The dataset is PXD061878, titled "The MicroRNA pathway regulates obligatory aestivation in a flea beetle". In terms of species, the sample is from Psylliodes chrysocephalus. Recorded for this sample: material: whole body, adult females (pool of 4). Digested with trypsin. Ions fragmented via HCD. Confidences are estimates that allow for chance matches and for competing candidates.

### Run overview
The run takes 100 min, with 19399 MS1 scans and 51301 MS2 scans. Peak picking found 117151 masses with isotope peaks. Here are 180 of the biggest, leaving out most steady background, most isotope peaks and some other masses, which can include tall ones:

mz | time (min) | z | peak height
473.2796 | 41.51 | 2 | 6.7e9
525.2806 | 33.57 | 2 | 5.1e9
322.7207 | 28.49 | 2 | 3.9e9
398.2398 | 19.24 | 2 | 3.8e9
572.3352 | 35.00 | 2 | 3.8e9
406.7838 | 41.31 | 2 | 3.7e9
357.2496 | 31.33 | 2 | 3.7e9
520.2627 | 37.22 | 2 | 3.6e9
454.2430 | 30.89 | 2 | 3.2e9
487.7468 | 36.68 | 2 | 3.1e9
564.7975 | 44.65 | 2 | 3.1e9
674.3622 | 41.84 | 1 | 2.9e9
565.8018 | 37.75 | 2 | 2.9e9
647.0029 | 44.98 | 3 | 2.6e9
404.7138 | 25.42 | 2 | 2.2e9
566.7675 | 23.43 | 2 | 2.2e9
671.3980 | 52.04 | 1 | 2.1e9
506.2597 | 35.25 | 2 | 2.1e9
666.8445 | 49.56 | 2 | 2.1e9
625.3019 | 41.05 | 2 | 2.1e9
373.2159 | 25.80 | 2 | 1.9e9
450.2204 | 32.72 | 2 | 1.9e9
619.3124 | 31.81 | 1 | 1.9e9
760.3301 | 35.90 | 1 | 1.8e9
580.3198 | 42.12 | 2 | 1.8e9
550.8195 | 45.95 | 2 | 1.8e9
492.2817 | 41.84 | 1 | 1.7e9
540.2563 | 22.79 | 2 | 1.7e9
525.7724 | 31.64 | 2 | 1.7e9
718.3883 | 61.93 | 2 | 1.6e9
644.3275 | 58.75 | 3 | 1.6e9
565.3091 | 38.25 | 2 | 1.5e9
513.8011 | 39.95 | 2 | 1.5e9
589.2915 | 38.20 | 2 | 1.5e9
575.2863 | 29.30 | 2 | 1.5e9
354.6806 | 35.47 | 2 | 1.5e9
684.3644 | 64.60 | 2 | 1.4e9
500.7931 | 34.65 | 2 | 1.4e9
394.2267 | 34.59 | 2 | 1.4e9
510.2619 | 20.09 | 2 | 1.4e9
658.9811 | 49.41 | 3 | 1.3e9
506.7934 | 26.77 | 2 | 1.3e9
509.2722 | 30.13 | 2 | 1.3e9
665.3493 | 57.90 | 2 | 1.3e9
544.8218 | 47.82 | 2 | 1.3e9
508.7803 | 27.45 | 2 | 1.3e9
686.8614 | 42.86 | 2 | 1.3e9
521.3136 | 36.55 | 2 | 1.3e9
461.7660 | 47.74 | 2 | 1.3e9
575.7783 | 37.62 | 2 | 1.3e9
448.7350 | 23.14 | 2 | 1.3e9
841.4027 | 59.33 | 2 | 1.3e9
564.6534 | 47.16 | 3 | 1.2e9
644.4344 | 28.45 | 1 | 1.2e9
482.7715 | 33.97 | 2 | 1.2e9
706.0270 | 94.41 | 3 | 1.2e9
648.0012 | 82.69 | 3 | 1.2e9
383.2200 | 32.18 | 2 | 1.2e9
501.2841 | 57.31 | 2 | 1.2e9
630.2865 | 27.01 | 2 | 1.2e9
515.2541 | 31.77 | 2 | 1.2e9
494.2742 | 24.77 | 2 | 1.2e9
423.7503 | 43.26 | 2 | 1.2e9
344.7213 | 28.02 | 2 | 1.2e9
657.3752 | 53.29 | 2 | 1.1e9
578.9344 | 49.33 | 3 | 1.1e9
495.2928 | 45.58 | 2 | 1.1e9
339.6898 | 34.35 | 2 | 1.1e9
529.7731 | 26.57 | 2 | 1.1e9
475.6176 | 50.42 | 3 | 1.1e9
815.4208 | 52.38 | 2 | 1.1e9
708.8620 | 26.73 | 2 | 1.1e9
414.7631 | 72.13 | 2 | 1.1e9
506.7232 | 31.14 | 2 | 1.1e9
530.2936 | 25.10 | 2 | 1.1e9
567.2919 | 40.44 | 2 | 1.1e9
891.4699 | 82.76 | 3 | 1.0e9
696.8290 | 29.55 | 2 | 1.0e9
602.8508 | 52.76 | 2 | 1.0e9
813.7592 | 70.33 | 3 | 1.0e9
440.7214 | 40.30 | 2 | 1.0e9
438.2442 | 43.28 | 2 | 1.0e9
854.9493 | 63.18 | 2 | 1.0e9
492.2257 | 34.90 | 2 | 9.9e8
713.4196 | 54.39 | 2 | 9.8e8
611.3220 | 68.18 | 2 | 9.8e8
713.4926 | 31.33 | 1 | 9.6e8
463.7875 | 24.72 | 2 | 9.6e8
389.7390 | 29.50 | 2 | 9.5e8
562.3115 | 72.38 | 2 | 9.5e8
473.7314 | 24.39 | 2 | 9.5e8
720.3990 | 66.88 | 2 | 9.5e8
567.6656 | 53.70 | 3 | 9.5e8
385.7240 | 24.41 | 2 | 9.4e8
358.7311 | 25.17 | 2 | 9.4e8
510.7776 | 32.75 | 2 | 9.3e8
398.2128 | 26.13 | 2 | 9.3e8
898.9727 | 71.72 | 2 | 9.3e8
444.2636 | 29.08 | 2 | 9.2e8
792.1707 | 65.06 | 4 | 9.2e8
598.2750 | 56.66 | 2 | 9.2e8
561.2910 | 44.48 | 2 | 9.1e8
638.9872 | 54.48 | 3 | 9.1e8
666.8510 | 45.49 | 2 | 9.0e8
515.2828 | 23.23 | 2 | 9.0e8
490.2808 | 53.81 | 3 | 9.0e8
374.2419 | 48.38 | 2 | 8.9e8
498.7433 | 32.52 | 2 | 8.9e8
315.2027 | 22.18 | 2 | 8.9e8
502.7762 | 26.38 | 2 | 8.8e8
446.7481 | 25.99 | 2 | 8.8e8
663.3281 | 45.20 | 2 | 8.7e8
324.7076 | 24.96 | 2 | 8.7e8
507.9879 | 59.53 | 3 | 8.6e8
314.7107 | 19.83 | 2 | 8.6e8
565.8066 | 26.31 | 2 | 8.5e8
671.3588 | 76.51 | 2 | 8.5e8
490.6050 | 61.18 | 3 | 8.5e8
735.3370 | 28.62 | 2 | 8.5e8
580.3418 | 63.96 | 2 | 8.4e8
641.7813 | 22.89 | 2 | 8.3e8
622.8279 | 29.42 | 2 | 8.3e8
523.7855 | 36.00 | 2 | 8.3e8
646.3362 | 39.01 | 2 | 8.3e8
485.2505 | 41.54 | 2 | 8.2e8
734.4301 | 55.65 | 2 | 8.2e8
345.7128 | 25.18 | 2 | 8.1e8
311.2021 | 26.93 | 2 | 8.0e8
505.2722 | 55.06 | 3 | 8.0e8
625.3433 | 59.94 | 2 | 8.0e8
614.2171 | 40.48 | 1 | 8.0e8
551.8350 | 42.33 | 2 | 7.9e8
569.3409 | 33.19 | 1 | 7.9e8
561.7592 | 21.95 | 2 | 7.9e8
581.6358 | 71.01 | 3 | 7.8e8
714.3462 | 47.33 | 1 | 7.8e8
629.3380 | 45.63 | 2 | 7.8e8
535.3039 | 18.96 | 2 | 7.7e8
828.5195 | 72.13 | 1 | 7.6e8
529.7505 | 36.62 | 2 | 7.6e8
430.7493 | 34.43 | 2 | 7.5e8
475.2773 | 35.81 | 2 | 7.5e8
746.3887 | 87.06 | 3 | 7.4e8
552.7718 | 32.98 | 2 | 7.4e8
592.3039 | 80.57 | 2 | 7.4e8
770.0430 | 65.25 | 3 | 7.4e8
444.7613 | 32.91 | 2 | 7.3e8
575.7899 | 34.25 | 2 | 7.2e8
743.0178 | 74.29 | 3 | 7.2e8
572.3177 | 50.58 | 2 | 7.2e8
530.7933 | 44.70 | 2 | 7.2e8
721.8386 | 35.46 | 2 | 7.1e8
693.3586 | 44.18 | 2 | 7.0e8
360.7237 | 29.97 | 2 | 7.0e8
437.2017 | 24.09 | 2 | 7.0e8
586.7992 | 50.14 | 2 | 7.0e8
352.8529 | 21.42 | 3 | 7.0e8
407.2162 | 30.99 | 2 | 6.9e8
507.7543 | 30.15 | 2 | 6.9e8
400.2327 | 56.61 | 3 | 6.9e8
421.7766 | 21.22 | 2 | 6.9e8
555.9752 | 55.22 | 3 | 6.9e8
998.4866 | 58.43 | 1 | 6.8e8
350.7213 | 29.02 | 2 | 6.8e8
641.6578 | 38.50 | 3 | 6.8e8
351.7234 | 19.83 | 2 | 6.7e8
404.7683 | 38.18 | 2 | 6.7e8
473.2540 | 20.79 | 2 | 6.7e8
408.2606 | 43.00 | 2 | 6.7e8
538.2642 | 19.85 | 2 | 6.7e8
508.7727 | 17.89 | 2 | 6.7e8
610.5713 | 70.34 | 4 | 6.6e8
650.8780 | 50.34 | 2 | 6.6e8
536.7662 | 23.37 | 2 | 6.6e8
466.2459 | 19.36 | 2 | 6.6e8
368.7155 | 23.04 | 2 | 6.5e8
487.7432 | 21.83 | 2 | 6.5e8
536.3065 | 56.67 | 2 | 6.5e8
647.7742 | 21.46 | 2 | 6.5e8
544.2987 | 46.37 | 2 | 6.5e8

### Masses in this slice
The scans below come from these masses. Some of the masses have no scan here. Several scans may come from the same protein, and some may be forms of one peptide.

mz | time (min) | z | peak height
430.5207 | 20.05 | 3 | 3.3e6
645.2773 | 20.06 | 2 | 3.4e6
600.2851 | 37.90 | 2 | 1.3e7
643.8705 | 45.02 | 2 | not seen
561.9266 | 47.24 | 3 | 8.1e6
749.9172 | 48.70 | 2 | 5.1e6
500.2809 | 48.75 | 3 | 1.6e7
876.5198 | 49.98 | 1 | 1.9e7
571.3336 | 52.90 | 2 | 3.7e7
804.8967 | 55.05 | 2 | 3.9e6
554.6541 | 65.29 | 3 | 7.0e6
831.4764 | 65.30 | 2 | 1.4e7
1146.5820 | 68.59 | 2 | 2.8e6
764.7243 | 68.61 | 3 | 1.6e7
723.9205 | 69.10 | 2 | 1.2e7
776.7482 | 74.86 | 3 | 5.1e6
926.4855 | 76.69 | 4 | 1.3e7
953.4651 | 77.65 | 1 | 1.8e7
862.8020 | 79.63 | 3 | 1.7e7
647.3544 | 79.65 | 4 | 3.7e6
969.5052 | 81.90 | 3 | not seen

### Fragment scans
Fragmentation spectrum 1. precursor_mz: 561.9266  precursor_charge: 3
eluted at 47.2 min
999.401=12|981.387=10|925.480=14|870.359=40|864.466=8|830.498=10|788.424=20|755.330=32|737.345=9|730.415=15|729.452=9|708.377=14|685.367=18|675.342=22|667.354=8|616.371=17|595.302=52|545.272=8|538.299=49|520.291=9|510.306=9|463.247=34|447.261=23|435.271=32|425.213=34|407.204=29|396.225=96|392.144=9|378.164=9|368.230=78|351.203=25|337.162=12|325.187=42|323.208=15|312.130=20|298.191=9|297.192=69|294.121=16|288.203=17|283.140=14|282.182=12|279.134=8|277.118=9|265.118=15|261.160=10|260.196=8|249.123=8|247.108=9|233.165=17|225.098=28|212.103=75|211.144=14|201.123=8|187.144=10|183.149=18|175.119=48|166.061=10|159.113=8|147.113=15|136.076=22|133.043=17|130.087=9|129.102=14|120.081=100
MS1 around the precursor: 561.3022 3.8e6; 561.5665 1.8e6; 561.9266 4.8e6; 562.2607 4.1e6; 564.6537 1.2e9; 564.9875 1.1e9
Assignments: y1 at 175.12; y2 at 288.20; y3 at 435.27; y4 at 595.30; y5 at 755.33; y6 at 870.36; y7 at 999.40; b2 at 225.10; b3 at 312.13; b4 at 425.21; b5 at 538.30; b6 at 685.37; y7-H2O at 981.39; b3-H2O at 294.12; b4-H2O at 407.20; b5-H2O at 520.29; b6-H2O at 667.35; a5 at 510.31; int(FED) at 392.14; imm. F at 120.08; imm. C(cam) at 133.04
Candidate: SHSIIFEDC(cam)C(cam)FLR [0.99]
From: Uncharacterized protein (PSYICH_LOCUS4384, A0A9P0CR35)

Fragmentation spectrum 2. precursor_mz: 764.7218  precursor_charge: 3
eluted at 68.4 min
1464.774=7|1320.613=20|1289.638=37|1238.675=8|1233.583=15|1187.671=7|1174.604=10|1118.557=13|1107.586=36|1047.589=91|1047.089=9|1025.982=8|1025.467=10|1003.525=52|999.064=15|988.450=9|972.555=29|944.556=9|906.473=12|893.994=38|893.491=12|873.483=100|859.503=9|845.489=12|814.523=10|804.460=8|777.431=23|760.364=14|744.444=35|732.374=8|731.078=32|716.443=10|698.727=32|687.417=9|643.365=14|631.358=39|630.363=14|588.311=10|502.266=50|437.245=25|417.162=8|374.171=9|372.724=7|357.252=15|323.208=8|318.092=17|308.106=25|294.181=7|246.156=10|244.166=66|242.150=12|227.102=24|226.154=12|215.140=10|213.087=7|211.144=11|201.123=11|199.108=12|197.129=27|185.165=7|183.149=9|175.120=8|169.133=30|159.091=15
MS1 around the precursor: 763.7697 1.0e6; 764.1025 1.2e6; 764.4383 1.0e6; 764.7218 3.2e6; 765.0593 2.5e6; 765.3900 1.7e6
Assignments: y2 at 244.17; y3 at 357.25; y5 at 630.36; y6 at 777.43; y7 at 906.47; y8 at 1003.53; y8^2 at 502.27; y9 at 1118.56; y10 at 1233.58; y11 at 1320.61; b5 at 631.36; b6 at 744.44; b6^2 at 372.72; b7 at 873.48; b7^2 at 437.25; b8 at 972.56; b10 at 1174.60; b11 at 1289.64; y2-H2O at 226.15; b3-H2O^2 at 175.12; a6 at 716.44; a7 at 845.49; a8 at 944.56; int(PL-CO) at 183.15; int(LT-H2O) at 197.13; int(PE-CO) at 199.11; int(PL) at 211.14; int(DP) at 213.09; int(LT) at 215.14; int(PE) at 227.10; int(SDD) at 318.09; int(PEF) at 374.17; int(VSDD) at 417.16; int(PEFSWL) at 760.36; imm. W at 159.09
Candidate: RPLTYIEVSDDPEFSWLPK [0.99]
From: Uncharacterized protein (PSYICH_LOCUS4384, A0A9P0CR35)

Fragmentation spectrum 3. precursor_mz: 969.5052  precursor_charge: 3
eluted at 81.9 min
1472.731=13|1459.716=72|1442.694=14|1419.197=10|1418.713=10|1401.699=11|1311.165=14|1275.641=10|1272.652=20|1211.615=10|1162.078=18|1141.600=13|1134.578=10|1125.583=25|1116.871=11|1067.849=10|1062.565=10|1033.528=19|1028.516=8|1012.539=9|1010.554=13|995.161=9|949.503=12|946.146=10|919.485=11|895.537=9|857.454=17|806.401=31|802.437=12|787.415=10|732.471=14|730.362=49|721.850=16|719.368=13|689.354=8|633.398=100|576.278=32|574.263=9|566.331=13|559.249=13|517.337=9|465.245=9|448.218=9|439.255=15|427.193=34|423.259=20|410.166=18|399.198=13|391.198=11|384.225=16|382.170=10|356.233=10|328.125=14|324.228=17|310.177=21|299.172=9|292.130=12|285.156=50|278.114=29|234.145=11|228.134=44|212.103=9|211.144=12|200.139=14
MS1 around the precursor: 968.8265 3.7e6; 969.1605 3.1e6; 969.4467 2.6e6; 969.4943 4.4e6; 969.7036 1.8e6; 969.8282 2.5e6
Assignments: y6 at 719.37; y7 at 806.40; y8 at 919.49; y9 at 1033.53; y10 at 1134.58; y13 at 1459.72; y13^2 at 730.36; b2 at 228.13; b3 at 285.16; b4 at 384.23; y13-NH3 at 1442.69; y13-NH3^2 at 721.85; a2 at 200.14; int(PNNT) at 427.19; int(PVLE) at 439.26; int(PVLESY) at 689.35
Candidate: NLGVPVLESYLFIPNNTNLSSQESIR with an M+2 precursor [0.90]
From: Uncharacterized protein (PSYICH_LOCUS4384, A0A9P0CR35)

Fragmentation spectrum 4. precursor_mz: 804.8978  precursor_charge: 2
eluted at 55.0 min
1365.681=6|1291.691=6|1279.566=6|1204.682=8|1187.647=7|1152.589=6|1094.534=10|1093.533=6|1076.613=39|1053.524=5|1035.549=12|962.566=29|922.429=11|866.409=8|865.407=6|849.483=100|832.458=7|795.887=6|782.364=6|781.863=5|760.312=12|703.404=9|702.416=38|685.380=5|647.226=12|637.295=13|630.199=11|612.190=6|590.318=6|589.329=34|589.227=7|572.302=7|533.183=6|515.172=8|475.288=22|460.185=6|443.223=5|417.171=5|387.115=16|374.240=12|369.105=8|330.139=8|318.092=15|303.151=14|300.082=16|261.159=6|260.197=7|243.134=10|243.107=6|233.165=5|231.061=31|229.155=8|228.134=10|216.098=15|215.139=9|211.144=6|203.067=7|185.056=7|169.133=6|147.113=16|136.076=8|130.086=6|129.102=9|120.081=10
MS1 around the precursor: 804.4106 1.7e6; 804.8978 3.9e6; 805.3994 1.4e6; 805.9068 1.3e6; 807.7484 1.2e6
Assignments: y1 at 147.11; y2 at 260.20; y3 at 374.24; y4 at 475.29; y5 at 589.33; y6 at 702.42; y7 at 849.48; y8 at 962.57; y9 at 1076.61; y11 at 1291.69; b2 at 231.06; b3 at 318.09; b5 at 533.18; b6 at 647.23; b7 at 760.31; y1-H2O at 129.10; y1-NH3 at 130.09; y5-NH3 at 572.30; y6-NH3 at 685.38; y7-NH3 at 832.46; y10-NH3 at 1187.65; b3-H2O at 300.08; b4-H2O at 387.12; b5-H2O at 515.17; b6-NH3 at 630.20; a2 at 203.07; p-H2O^2 at 795.89; int(SQ) at 216.10; int(NI) at 228.13; int(IF-CO) at 233.17; int(QN) at 243.11; int(IF) at 261.16; int(SQN) at 330.14; int(SSQN) at 417.17; int(SQNI) at 443.22; imm. F at 120.08
Candidate: DDSSQNIFLNTNLK [0.99]
From: Uncharacterized protein (PSYICH_LOCUS4384, A0A9P0CR35)

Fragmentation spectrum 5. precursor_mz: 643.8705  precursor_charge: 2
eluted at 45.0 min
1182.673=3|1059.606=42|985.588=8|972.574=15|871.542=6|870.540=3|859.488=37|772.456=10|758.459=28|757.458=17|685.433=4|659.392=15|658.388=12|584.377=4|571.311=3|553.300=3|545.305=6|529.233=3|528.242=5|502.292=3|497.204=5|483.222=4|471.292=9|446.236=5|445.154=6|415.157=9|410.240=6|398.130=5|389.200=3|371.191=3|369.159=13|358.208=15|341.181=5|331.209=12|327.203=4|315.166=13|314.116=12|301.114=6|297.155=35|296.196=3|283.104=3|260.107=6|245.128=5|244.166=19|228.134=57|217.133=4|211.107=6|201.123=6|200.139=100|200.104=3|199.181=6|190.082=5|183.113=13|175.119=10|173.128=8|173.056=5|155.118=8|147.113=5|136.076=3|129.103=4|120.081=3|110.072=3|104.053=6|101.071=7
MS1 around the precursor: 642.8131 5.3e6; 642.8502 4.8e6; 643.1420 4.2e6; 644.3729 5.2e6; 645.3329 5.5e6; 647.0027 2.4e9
Assignments: y1 at 147.11; y2 at 244.17; y3 at 358.21; y4 at 471.29; y5 at 584.38; y7 at 772.46; y8 at 859.49; y9 at 972.57; y10 at 1059.61; b2 at 228.13; b3 at 315.17; y1-H2O at 129.10; y3-NH3 at 341.18; b2-NH3 at 211.11; b3-H2O at 297.16; b4-H2O at 410.24; a2 at 200.14; int(LS-CO) at 173.13; int(LS-H2O) at 183.11; int(LS) at 201.12; int(ISST) at 389.20
Candidate: NLSISSTILNPK [0.99]
From: Uncharacterized protein (PSYICH_LOCUS4384, A0A9P0CR35)

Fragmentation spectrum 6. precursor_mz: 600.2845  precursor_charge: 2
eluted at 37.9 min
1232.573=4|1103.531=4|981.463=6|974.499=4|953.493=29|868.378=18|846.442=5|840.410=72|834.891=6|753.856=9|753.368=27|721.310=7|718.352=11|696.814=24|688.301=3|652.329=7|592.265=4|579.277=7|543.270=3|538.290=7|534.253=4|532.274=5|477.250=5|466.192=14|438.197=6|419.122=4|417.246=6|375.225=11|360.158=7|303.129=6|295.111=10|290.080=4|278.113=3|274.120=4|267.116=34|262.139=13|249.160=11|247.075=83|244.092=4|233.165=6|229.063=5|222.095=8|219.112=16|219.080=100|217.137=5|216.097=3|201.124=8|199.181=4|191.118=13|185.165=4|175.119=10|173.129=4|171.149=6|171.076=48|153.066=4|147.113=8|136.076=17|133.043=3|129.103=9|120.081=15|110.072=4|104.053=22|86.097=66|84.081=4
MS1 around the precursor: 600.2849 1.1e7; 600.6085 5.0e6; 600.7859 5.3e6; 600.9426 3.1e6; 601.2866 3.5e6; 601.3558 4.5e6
Assignments: y1 at 147.11; y2 at 262.14; y3 at 375.23; y4 at 538.29; y5 at 652.33; y7 at 840.41; y8 at 953.49; y8^2 at 477.25; b2 at 247.08; b3 at 360.16; y1-H2O at 129.10; y9-NH3^2 at 534.25; b2-H2O at 229.06; a2 at 219.08; int(IS-CO) at 173.13; int(IS) at 201.12; int(TN) at 216.10; int(NY) at 278.11; int(STN) at 303.13; int(STNY) at 466.19; imm. K-NH3 at 84.08; imm. L/I at 86.10; imm. M at 104.05; imm. Y at 136.08
Candidate: DMISTNYIDK [0.99]
From: Uncharacterized protein (PSYICH_LOCUS4384, A0A9P0CR35)
Probably mixed in: MYIC(cam)EEQKWDLER (3+), giving y1 at 175.12; b2 at 295.11; y3 at 417.25; y4 at 532.27; y5 at 718.35; y6 at 846.44; y7 at 974.50

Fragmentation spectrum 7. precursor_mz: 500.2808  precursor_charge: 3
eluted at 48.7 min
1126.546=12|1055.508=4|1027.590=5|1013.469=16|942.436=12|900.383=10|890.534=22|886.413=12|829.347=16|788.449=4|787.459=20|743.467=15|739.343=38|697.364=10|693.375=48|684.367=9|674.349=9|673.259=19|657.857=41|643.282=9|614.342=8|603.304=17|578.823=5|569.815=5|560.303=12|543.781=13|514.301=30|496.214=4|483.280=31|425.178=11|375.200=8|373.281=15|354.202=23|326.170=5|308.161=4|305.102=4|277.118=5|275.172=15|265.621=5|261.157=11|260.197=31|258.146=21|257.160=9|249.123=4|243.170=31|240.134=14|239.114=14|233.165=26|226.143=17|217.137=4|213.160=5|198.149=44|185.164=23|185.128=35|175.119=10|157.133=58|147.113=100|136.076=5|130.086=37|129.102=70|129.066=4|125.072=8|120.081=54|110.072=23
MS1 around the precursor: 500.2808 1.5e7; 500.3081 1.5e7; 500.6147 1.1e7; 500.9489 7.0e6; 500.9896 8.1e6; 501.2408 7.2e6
Assignments: y1 at 147.11; y2 at 260.20; y3 at 373.28; y7 at 743.47; y8 at 890.53; y9 at 1027.59; y9^2 at 514.30; y10^2 at 578.82; y11^2 at 614.34; y12^2 at 657.86; y13^2 at 693.38; b2 at 185.13; b9 at 942.44; b10 at 1013.47; b11 at 1126.55; y1-H2O at 129.10; y1-NH3 at 130.09; y2-NH3 at 243.17; y10-H2O^2 at 569.82; y13-H2O^2 at 684.37; a2 at 157.13; int(SAEH) at 425.18; imm. H at 110.07; imm. F at 120.08
Candidate: IASAEHFADAILLK [0.99]
From: Uncharacterized protein (PSYICH_LOCUS4384, A0A9P0CR35)

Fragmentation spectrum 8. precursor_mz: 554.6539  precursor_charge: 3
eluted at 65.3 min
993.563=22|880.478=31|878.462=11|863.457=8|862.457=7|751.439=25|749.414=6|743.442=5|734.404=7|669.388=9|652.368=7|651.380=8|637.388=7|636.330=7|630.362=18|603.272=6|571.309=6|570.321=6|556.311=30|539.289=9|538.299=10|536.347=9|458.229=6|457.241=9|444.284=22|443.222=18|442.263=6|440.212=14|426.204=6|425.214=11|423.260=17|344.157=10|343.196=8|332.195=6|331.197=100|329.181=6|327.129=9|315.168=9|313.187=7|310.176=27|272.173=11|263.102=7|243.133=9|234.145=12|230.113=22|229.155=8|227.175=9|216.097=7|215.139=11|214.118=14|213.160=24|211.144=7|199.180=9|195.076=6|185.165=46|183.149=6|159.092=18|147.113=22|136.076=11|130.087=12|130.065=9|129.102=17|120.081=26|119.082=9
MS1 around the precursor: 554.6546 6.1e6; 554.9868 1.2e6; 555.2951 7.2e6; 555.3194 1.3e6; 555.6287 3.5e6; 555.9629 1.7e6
Assignments: y1 at 147.11; y2 at 310.18; y3 at 423.26; y4 at 536.35; y5 at 637.39; y6 at 751.44; y7 at 880.48; y8 at 993.56; b2 at 214.12; b3 at 315.17; b4 at 443.22; b5 at 556.31; b6 at 669.39; y1-H2O at 129.10; y1-NH3 at 130.09; y6-NH3 at 734.40; y7-H2O at 862.46; y7-NH3 at 863.46; b4-H2O at 425.21; b4-NH3 at 426.20; b5-H2O at 538.30; b5-NH3 at 539.29; b6-H2O at 651.38; b6-NH3 at 652.37; int(NTL) at 329.18; int(TQI) at 343.20; int(NTQ) at 344.16; int(NTLL) at 442.26; int(NTQI) at 457.24; imm. Y at 136.08
Candidate: VNTQILLENTLLYK [0.99]
From: Uncharacterized protein (PSYICH_LOCUS4384, A0A9P0CR35)
Probably mixed in: VIFDTGSSNLWIPSK (3+), giving b2 at 213.16; y2 at 234.15; y3 at 331.20; y4 at 444.28; y5 at 630.36; y6 at 743.44

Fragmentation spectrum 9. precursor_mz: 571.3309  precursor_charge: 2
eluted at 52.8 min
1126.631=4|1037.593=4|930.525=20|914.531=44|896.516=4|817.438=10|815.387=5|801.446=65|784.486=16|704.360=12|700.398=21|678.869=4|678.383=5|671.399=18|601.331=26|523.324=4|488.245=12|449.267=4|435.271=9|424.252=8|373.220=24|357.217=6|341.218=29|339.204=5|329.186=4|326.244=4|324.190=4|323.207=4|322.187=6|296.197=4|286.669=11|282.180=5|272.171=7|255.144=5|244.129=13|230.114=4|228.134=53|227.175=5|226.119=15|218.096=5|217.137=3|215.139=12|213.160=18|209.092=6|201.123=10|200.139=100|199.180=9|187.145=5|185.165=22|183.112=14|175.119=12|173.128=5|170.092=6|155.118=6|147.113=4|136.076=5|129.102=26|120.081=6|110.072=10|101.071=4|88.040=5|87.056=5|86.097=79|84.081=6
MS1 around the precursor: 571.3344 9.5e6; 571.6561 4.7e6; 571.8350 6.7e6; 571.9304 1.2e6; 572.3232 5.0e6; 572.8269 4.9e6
Assignments: y1 at 175.12; y2 at 272.17; y3 at 373.22; y4 at 488.25; y5 at 601.33; y6 at 700.40; y7 at 801.45; y8 at 914.53; b2 at 228.13; b3 at 341.22; y2-NH3 at 255.14; y8-H2O at 896.52; b3-H2O at 323.21; b3-NH3 at 324.19; b4-H2O at 424.25; b5-H2O at 523.32; a1 at 87.06; a2 at 200.14; int(TV-CO) at 173.13; int(TV-H2O) at 183.11; int(VL-CO) at 185.17; int(LT-CO) at 187.15; int(LL-CO) at 199.18; int(TV) at 201.12; int(VL) at 213.16; int(LT) at 215.14; int(LL) at 227.18; imm. L/I at 86.10; imm. D at 88.04
Candidate: NLLTVLDTPR [0.99]
From: Uncharacterized protein (PSYICH_LOCUS4384, A0A9P0CR35)
Probably mixed in: DKITQDNILVHIFR (3+), giving b2 at 244.13; y2 at 322.19; y3 at 435.27; y5 at 671.40; y6 at 784.49; b7 at 815.39; y9 at 1126.63

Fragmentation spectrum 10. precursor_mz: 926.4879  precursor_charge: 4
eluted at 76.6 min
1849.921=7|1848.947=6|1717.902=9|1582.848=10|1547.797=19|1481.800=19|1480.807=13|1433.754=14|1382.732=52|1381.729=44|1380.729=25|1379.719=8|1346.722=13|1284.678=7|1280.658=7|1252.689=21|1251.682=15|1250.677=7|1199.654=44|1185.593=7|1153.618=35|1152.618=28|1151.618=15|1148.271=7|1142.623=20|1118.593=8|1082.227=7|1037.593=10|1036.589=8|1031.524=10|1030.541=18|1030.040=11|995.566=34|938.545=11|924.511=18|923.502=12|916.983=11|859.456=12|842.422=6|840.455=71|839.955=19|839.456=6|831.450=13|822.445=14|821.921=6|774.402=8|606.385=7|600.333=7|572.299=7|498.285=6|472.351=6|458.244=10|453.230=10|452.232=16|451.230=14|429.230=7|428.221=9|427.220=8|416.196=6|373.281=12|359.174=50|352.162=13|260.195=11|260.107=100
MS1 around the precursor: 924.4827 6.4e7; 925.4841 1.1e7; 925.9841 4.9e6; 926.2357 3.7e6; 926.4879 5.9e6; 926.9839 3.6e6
Assignments: y2 at 260.20; y3 at 373.28; y4 at 472.35; y9 at 938.55; y10 at 995.57; y10^2 at 498.29; y12 at 1199.65; y12^2 at 600.33; y13 at 1346.72; y14 at 1433.75; y15 at 1547.80; y15^2 at 774.40; y17 at 1717.90; y17^2 at 859.46; y18 at 1848.95; y20^2 at 1030.04; b2 at 260.11; b3 at 359.17; b4 at 458.24; b10 at 1142.62; b14^2 at 821.92; b11-H2O at 1252.69; b12-H2O at 1381.73; b12-NH3 at 1382.73; int(MGIN) at 416.20; y20^2 M+1 at 1030.54
Candidate: MQVVTDLLEIKEENPIMGINSFGFGGSNAHVIIK with an M+2 precursor [0.98]
From: Uncharacterized protein (PSYICH_LOCUS4384, A0A9P0CR35)

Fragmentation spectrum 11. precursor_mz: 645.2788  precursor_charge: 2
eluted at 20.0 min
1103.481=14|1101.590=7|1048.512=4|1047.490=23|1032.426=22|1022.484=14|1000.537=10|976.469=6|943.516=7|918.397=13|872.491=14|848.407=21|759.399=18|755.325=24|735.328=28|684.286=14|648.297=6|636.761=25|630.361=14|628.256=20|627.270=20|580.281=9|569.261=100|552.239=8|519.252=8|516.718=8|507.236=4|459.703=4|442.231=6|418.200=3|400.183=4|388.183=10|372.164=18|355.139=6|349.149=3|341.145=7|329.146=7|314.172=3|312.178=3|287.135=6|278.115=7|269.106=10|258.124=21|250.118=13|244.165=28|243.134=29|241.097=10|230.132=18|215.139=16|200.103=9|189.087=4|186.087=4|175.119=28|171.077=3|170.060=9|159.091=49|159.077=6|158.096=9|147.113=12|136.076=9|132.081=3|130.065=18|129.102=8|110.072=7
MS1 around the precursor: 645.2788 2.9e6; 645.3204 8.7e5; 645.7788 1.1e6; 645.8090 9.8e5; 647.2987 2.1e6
Assignments: y1 at 175.12; y2 at 312.18; y4 at 569.26; y5 at 684.29; y6 at 755.33; y7 at 918.40; y7^2 at 459.70; y8 at 1032.43; y8^2 at 516.72; y9 at 1103.48; y9^2 at 552.24; b2 at 258.12; b3 at 372.16; b3-NH3 at 355.14; a2 at 230.13; p-NH3^2 at 636.76; int(AN) at 186.09; int(NY-CO) at 250.12; int(NY) at 278.12; int(ANY) at 349.15; imm. H at 110.07; imm. Y at 136.08; imm. W at 159.09
Candidate: WANYADPC(cam)HR [0.99]
From: Uncharacterized protein (PSYICH_LOCUS4384, A0A9P0CR35)

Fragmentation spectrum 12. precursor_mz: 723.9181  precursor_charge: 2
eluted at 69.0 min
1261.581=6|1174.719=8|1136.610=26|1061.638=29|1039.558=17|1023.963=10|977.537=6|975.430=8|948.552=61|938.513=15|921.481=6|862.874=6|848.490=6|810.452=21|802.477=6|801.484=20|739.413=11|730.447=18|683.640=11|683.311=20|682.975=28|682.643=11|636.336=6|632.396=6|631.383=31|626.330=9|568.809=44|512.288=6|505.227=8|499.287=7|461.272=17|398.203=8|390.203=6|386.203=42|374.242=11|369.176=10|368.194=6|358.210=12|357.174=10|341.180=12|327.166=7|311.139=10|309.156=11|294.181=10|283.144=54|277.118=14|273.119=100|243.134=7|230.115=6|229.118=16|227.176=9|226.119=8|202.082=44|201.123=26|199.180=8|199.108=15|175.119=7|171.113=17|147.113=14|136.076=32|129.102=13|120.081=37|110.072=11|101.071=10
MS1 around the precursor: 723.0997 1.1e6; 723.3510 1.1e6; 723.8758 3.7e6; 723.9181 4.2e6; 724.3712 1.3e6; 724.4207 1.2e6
Assignments: y1 at 147.11; y3 at 374.24; y4 at 461.27; y6 at 631.38; y7 at 730.45; y8 at 801.48; y9 at 948.55; y10 at 1061.64; y11 at 1174.72; b2 at 202.08; b3 at 273.12; b4 at 386.20; b5 at 499.29; y1-H2O at 129.10; b4-H2O at 368.19; b4-NH3 at 369.18; a4 at 358.21; int(AV) at 171.11; int(LI-CO) at 199.18; int(LS) at 201.12; int(LI) at 227.18; imm. F at 120.08
Candidate: SNALIFAVGLSNLK [0.99]
From: Uncharacterized protein (PSYICH_LOCUS4384, A0A9P0CR35)

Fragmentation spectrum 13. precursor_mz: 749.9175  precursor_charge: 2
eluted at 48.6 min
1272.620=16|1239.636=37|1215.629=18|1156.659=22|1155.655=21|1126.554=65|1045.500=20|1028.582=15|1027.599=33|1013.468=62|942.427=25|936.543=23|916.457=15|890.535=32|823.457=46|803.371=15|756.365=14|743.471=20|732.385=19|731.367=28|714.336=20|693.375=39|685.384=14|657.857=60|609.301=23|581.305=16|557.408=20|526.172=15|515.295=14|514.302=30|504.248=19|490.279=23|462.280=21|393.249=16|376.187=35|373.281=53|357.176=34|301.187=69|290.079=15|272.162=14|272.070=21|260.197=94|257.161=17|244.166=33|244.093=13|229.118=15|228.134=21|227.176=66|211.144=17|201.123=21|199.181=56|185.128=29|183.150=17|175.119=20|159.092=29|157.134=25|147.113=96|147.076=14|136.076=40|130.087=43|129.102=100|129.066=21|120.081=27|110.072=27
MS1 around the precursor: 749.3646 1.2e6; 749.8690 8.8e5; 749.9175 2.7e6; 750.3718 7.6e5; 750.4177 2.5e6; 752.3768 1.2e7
The same neutral mass as scan 7, at another charge and at about the same time. The peaks in common include that scan's y2, y3, y7, y8, y9, y9^2, y12^2 and y13^2.
Assignments: y1 at 147.11; y2 at 260.20; y3 at 373.28; y5 at 557.41; y7 at 743.47; y8 at 890.54; y9 at 1027.60; y9^2 at 514.30; y12^2 at 657.86; y13^2 at 693.38; b2 at 185.13; b3 at 272.16; b6 at 609.30; b7 at 756.37; b9 at 942.43; b10 at 1013.47; b11 at 1126.55; b12 at 1239.64; y1-H2O at 129.10; y1-NH3 at 130.09; a2 at 157.13; a3 at 244.17; a6 at 581.31; int(IL-CO) at 199.18; int(IL) at 227.18; imm. H at 110.07; imm. F at 120.08
Candidate: IASAEHFADAILLK [0.99]
From: Uncharacterized protein (PSYICH_LOCUS4384, A0A9P0CR35)

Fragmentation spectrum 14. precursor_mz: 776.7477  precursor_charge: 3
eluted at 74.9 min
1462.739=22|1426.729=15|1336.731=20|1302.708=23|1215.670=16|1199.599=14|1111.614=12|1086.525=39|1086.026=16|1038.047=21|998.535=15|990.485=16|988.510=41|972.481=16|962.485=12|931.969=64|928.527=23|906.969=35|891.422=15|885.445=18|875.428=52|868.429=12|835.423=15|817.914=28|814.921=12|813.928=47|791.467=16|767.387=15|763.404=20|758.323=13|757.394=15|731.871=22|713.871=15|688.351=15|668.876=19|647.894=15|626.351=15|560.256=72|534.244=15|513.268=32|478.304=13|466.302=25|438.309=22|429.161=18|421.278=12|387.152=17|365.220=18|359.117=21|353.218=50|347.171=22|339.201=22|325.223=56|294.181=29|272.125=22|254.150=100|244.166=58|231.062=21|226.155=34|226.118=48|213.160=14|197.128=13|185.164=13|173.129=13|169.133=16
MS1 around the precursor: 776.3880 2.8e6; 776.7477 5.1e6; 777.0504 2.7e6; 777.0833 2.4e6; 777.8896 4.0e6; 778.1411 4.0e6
Assignments: y2 at 294.18; y3 at 365.22; y4 at 478.30; y7 at 791.47; y8 at 928.53; y11 at 1215.67; y12 at 1302.71; y13 at 1462.74; y13^2 at 731.87; y14^2 at 767.39; y15^2 at 817.91; y16^2 at 875.43; y17^2 at 931.97; y18^2 at 988.51; y19^2 at 1038.05; b3 at 254.15; b4 at 353.22; b5 at 466.30; y10-NH3 at 1111.61; a3 at 226.16; a4 at 325.22; a5 at 438.31
Candidate: GPVVILDTAC(cam)SSSLHALELAFK [0.99]
From: Uncharacterized protein (PSYICH_LOCUS4384, A0A9P0CR35)

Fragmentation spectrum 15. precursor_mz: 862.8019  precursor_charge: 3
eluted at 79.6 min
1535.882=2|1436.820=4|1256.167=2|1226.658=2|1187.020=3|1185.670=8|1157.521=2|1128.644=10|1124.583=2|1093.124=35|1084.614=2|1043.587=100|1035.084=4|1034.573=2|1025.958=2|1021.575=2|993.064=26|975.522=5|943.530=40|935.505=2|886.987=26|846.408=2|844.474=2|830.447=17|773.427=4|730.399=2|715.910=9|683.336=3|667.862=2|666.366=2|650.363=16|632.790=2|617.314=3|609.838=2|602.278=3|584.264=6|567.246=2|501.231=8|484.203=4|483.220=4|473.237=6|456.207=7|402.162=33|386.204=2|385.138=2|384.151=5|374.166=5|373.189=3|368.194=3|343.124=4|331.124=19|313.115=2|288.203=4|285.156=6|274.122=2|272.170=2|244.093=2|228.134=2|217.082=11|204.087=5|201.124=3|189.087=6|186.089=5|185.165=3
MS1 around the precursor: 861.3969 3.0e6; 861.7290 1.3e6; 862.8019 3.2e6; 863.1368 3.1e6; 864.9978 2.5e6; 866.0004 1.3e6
Assignments: y5 at 650.36; y8 at 975.52; y10^2 at 609.84; y12^2 at 715.91; y13^2 at 773.43; y14^2 at 830.45; y15^2 at 886.99; y16^2 at 943.53; y17^2 at 993.06; y18^2 at 1043.59; y19^2 at 1093.12; y20^2 at 1128.64; y21^2 at 1185.67; b2 at 217.08; b3 at 331.12; b4 at 402.16; b5 at 501.23; b6 at 602.28; y18-H2O^2 at 1034.57; y19-NH3^2 at 1084.61; b3-H2O at 313.12; b4-H2O at 384.15; b4-NH3 at 385.14; b5-H2O at 483.22; b5-NH3 at 484.20; b6-H2O at 584.26; b7-H2O at 683.34; a2 at 189.09; a4 at 374.17; a5 at 473.24; int(NA) at 186.09; int(VT) at 201.12; int(LN) at 228.13; int(EN) at 244.09; int(NAV) at 285.16; int(NAVT) at 386.20
Candidate: SENAVTVLLNDVISRPLDVNYVR [0.99]
From: Uncharacterized protein (PSYICH_LOCUS4384, A0A9P0CR35)

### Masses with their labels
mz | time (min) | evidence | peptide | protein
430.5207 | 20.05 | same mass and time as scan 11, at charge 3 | WANYADPC(cam)HR | Uncharacterized protein (A0A9P0CR35)
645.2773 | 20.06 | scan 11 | WANYADPC(cam)HR | Uncharacterized protein (A0A9P0CR35)
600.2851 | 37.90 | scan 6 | DMISTNYIDK | Uncharacterized protein (A0A9P0CR35)
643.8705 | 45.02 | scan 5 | NLSISSTILNPK | Uncharacterized protein (A0A9P0CR35)
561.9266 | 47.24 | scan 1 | SHSIIFEDC(cam)C(cam)FLR | Uncharacterized protein (A0A9P0CR35)
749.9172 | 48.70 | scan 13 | IASAEHFADAILLK | Uncharacterized protein (A0A9P0CR35)
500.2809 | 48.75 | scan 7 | IASAEHFADAILLK | Uncharacterized protein (A0A9P0CR35)
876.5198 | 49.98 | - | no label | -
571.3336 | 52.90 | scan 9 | NLLTVLDTPR | Uncharacterized protein (A0A9P0CR35)
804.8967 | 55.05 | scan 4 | DDSSQNIFLNTNLK | Uncharacterized protein (A0A9P0CR35)
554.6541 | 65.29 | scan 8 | VNTQILLENTLLYK | Uncharacterized protein (A0A9P0CR35)
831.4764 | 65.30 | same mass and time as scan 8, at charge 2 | VNTQILLENTLLYK | Uncharacterized protein (A0A9P0CR35)
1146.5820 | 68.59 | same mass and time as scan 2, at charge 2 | RPLTYIEVSDDPEFSWLPK | Uncharacterized protein (A0A9P0CR35)
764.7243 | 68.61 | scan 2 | RPLTYIEVSDDPEFSWLPK | Uncharacterized protein (A0A9P0CR35)
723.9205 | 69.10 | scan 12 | SNALIFAVGLSNLK | Uncharacterized protein (A0A9P0CR35)
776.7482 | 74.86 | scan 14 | GPVVILDTAC(cam)SSSLHALELAFK | Uncharacterized protein (A0A9P0CR35)
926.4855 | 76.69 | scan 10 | MQVVTDLLEIKEENPIMGINSFGFGGSNAHVIIK with an M+2 precursor | Uncharacterized protein (A0A9P0CR35)
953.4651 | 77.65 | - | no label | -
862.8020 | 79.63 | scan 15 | SENAVTVLLNDVISRPLDVNYVR | Uncharacterized protein (A0A9P0CR35)
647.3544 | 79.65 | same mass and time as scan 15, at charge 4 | SENAVTVLLNDVISRPLDVNYVR | Uncharacterized protein (A0A9P0CR35)
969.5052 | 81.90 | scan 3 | NLGVPVLESYLFIPNNTNLSSQESIR with an M+2 precursor | Uncharacterized protein (A0A9P0CR35)

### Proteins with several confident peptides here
- Scans 1, 2, 3, 4, 5, 6, 7, 8, 9, 10, 11, 12, 13, 14 and 15: 14 peptides of Uncharacterized protein (PSYICH_LOCUS4384, A0A9P0CR35). These scans cover residues 7-20, 55-64, 94-103, 173-194, 395-428, 452-474, 554-565, 666-675, 686-699, 709-722, 849-861, 1044-1083 and 1213-1231 of its 2276 residues.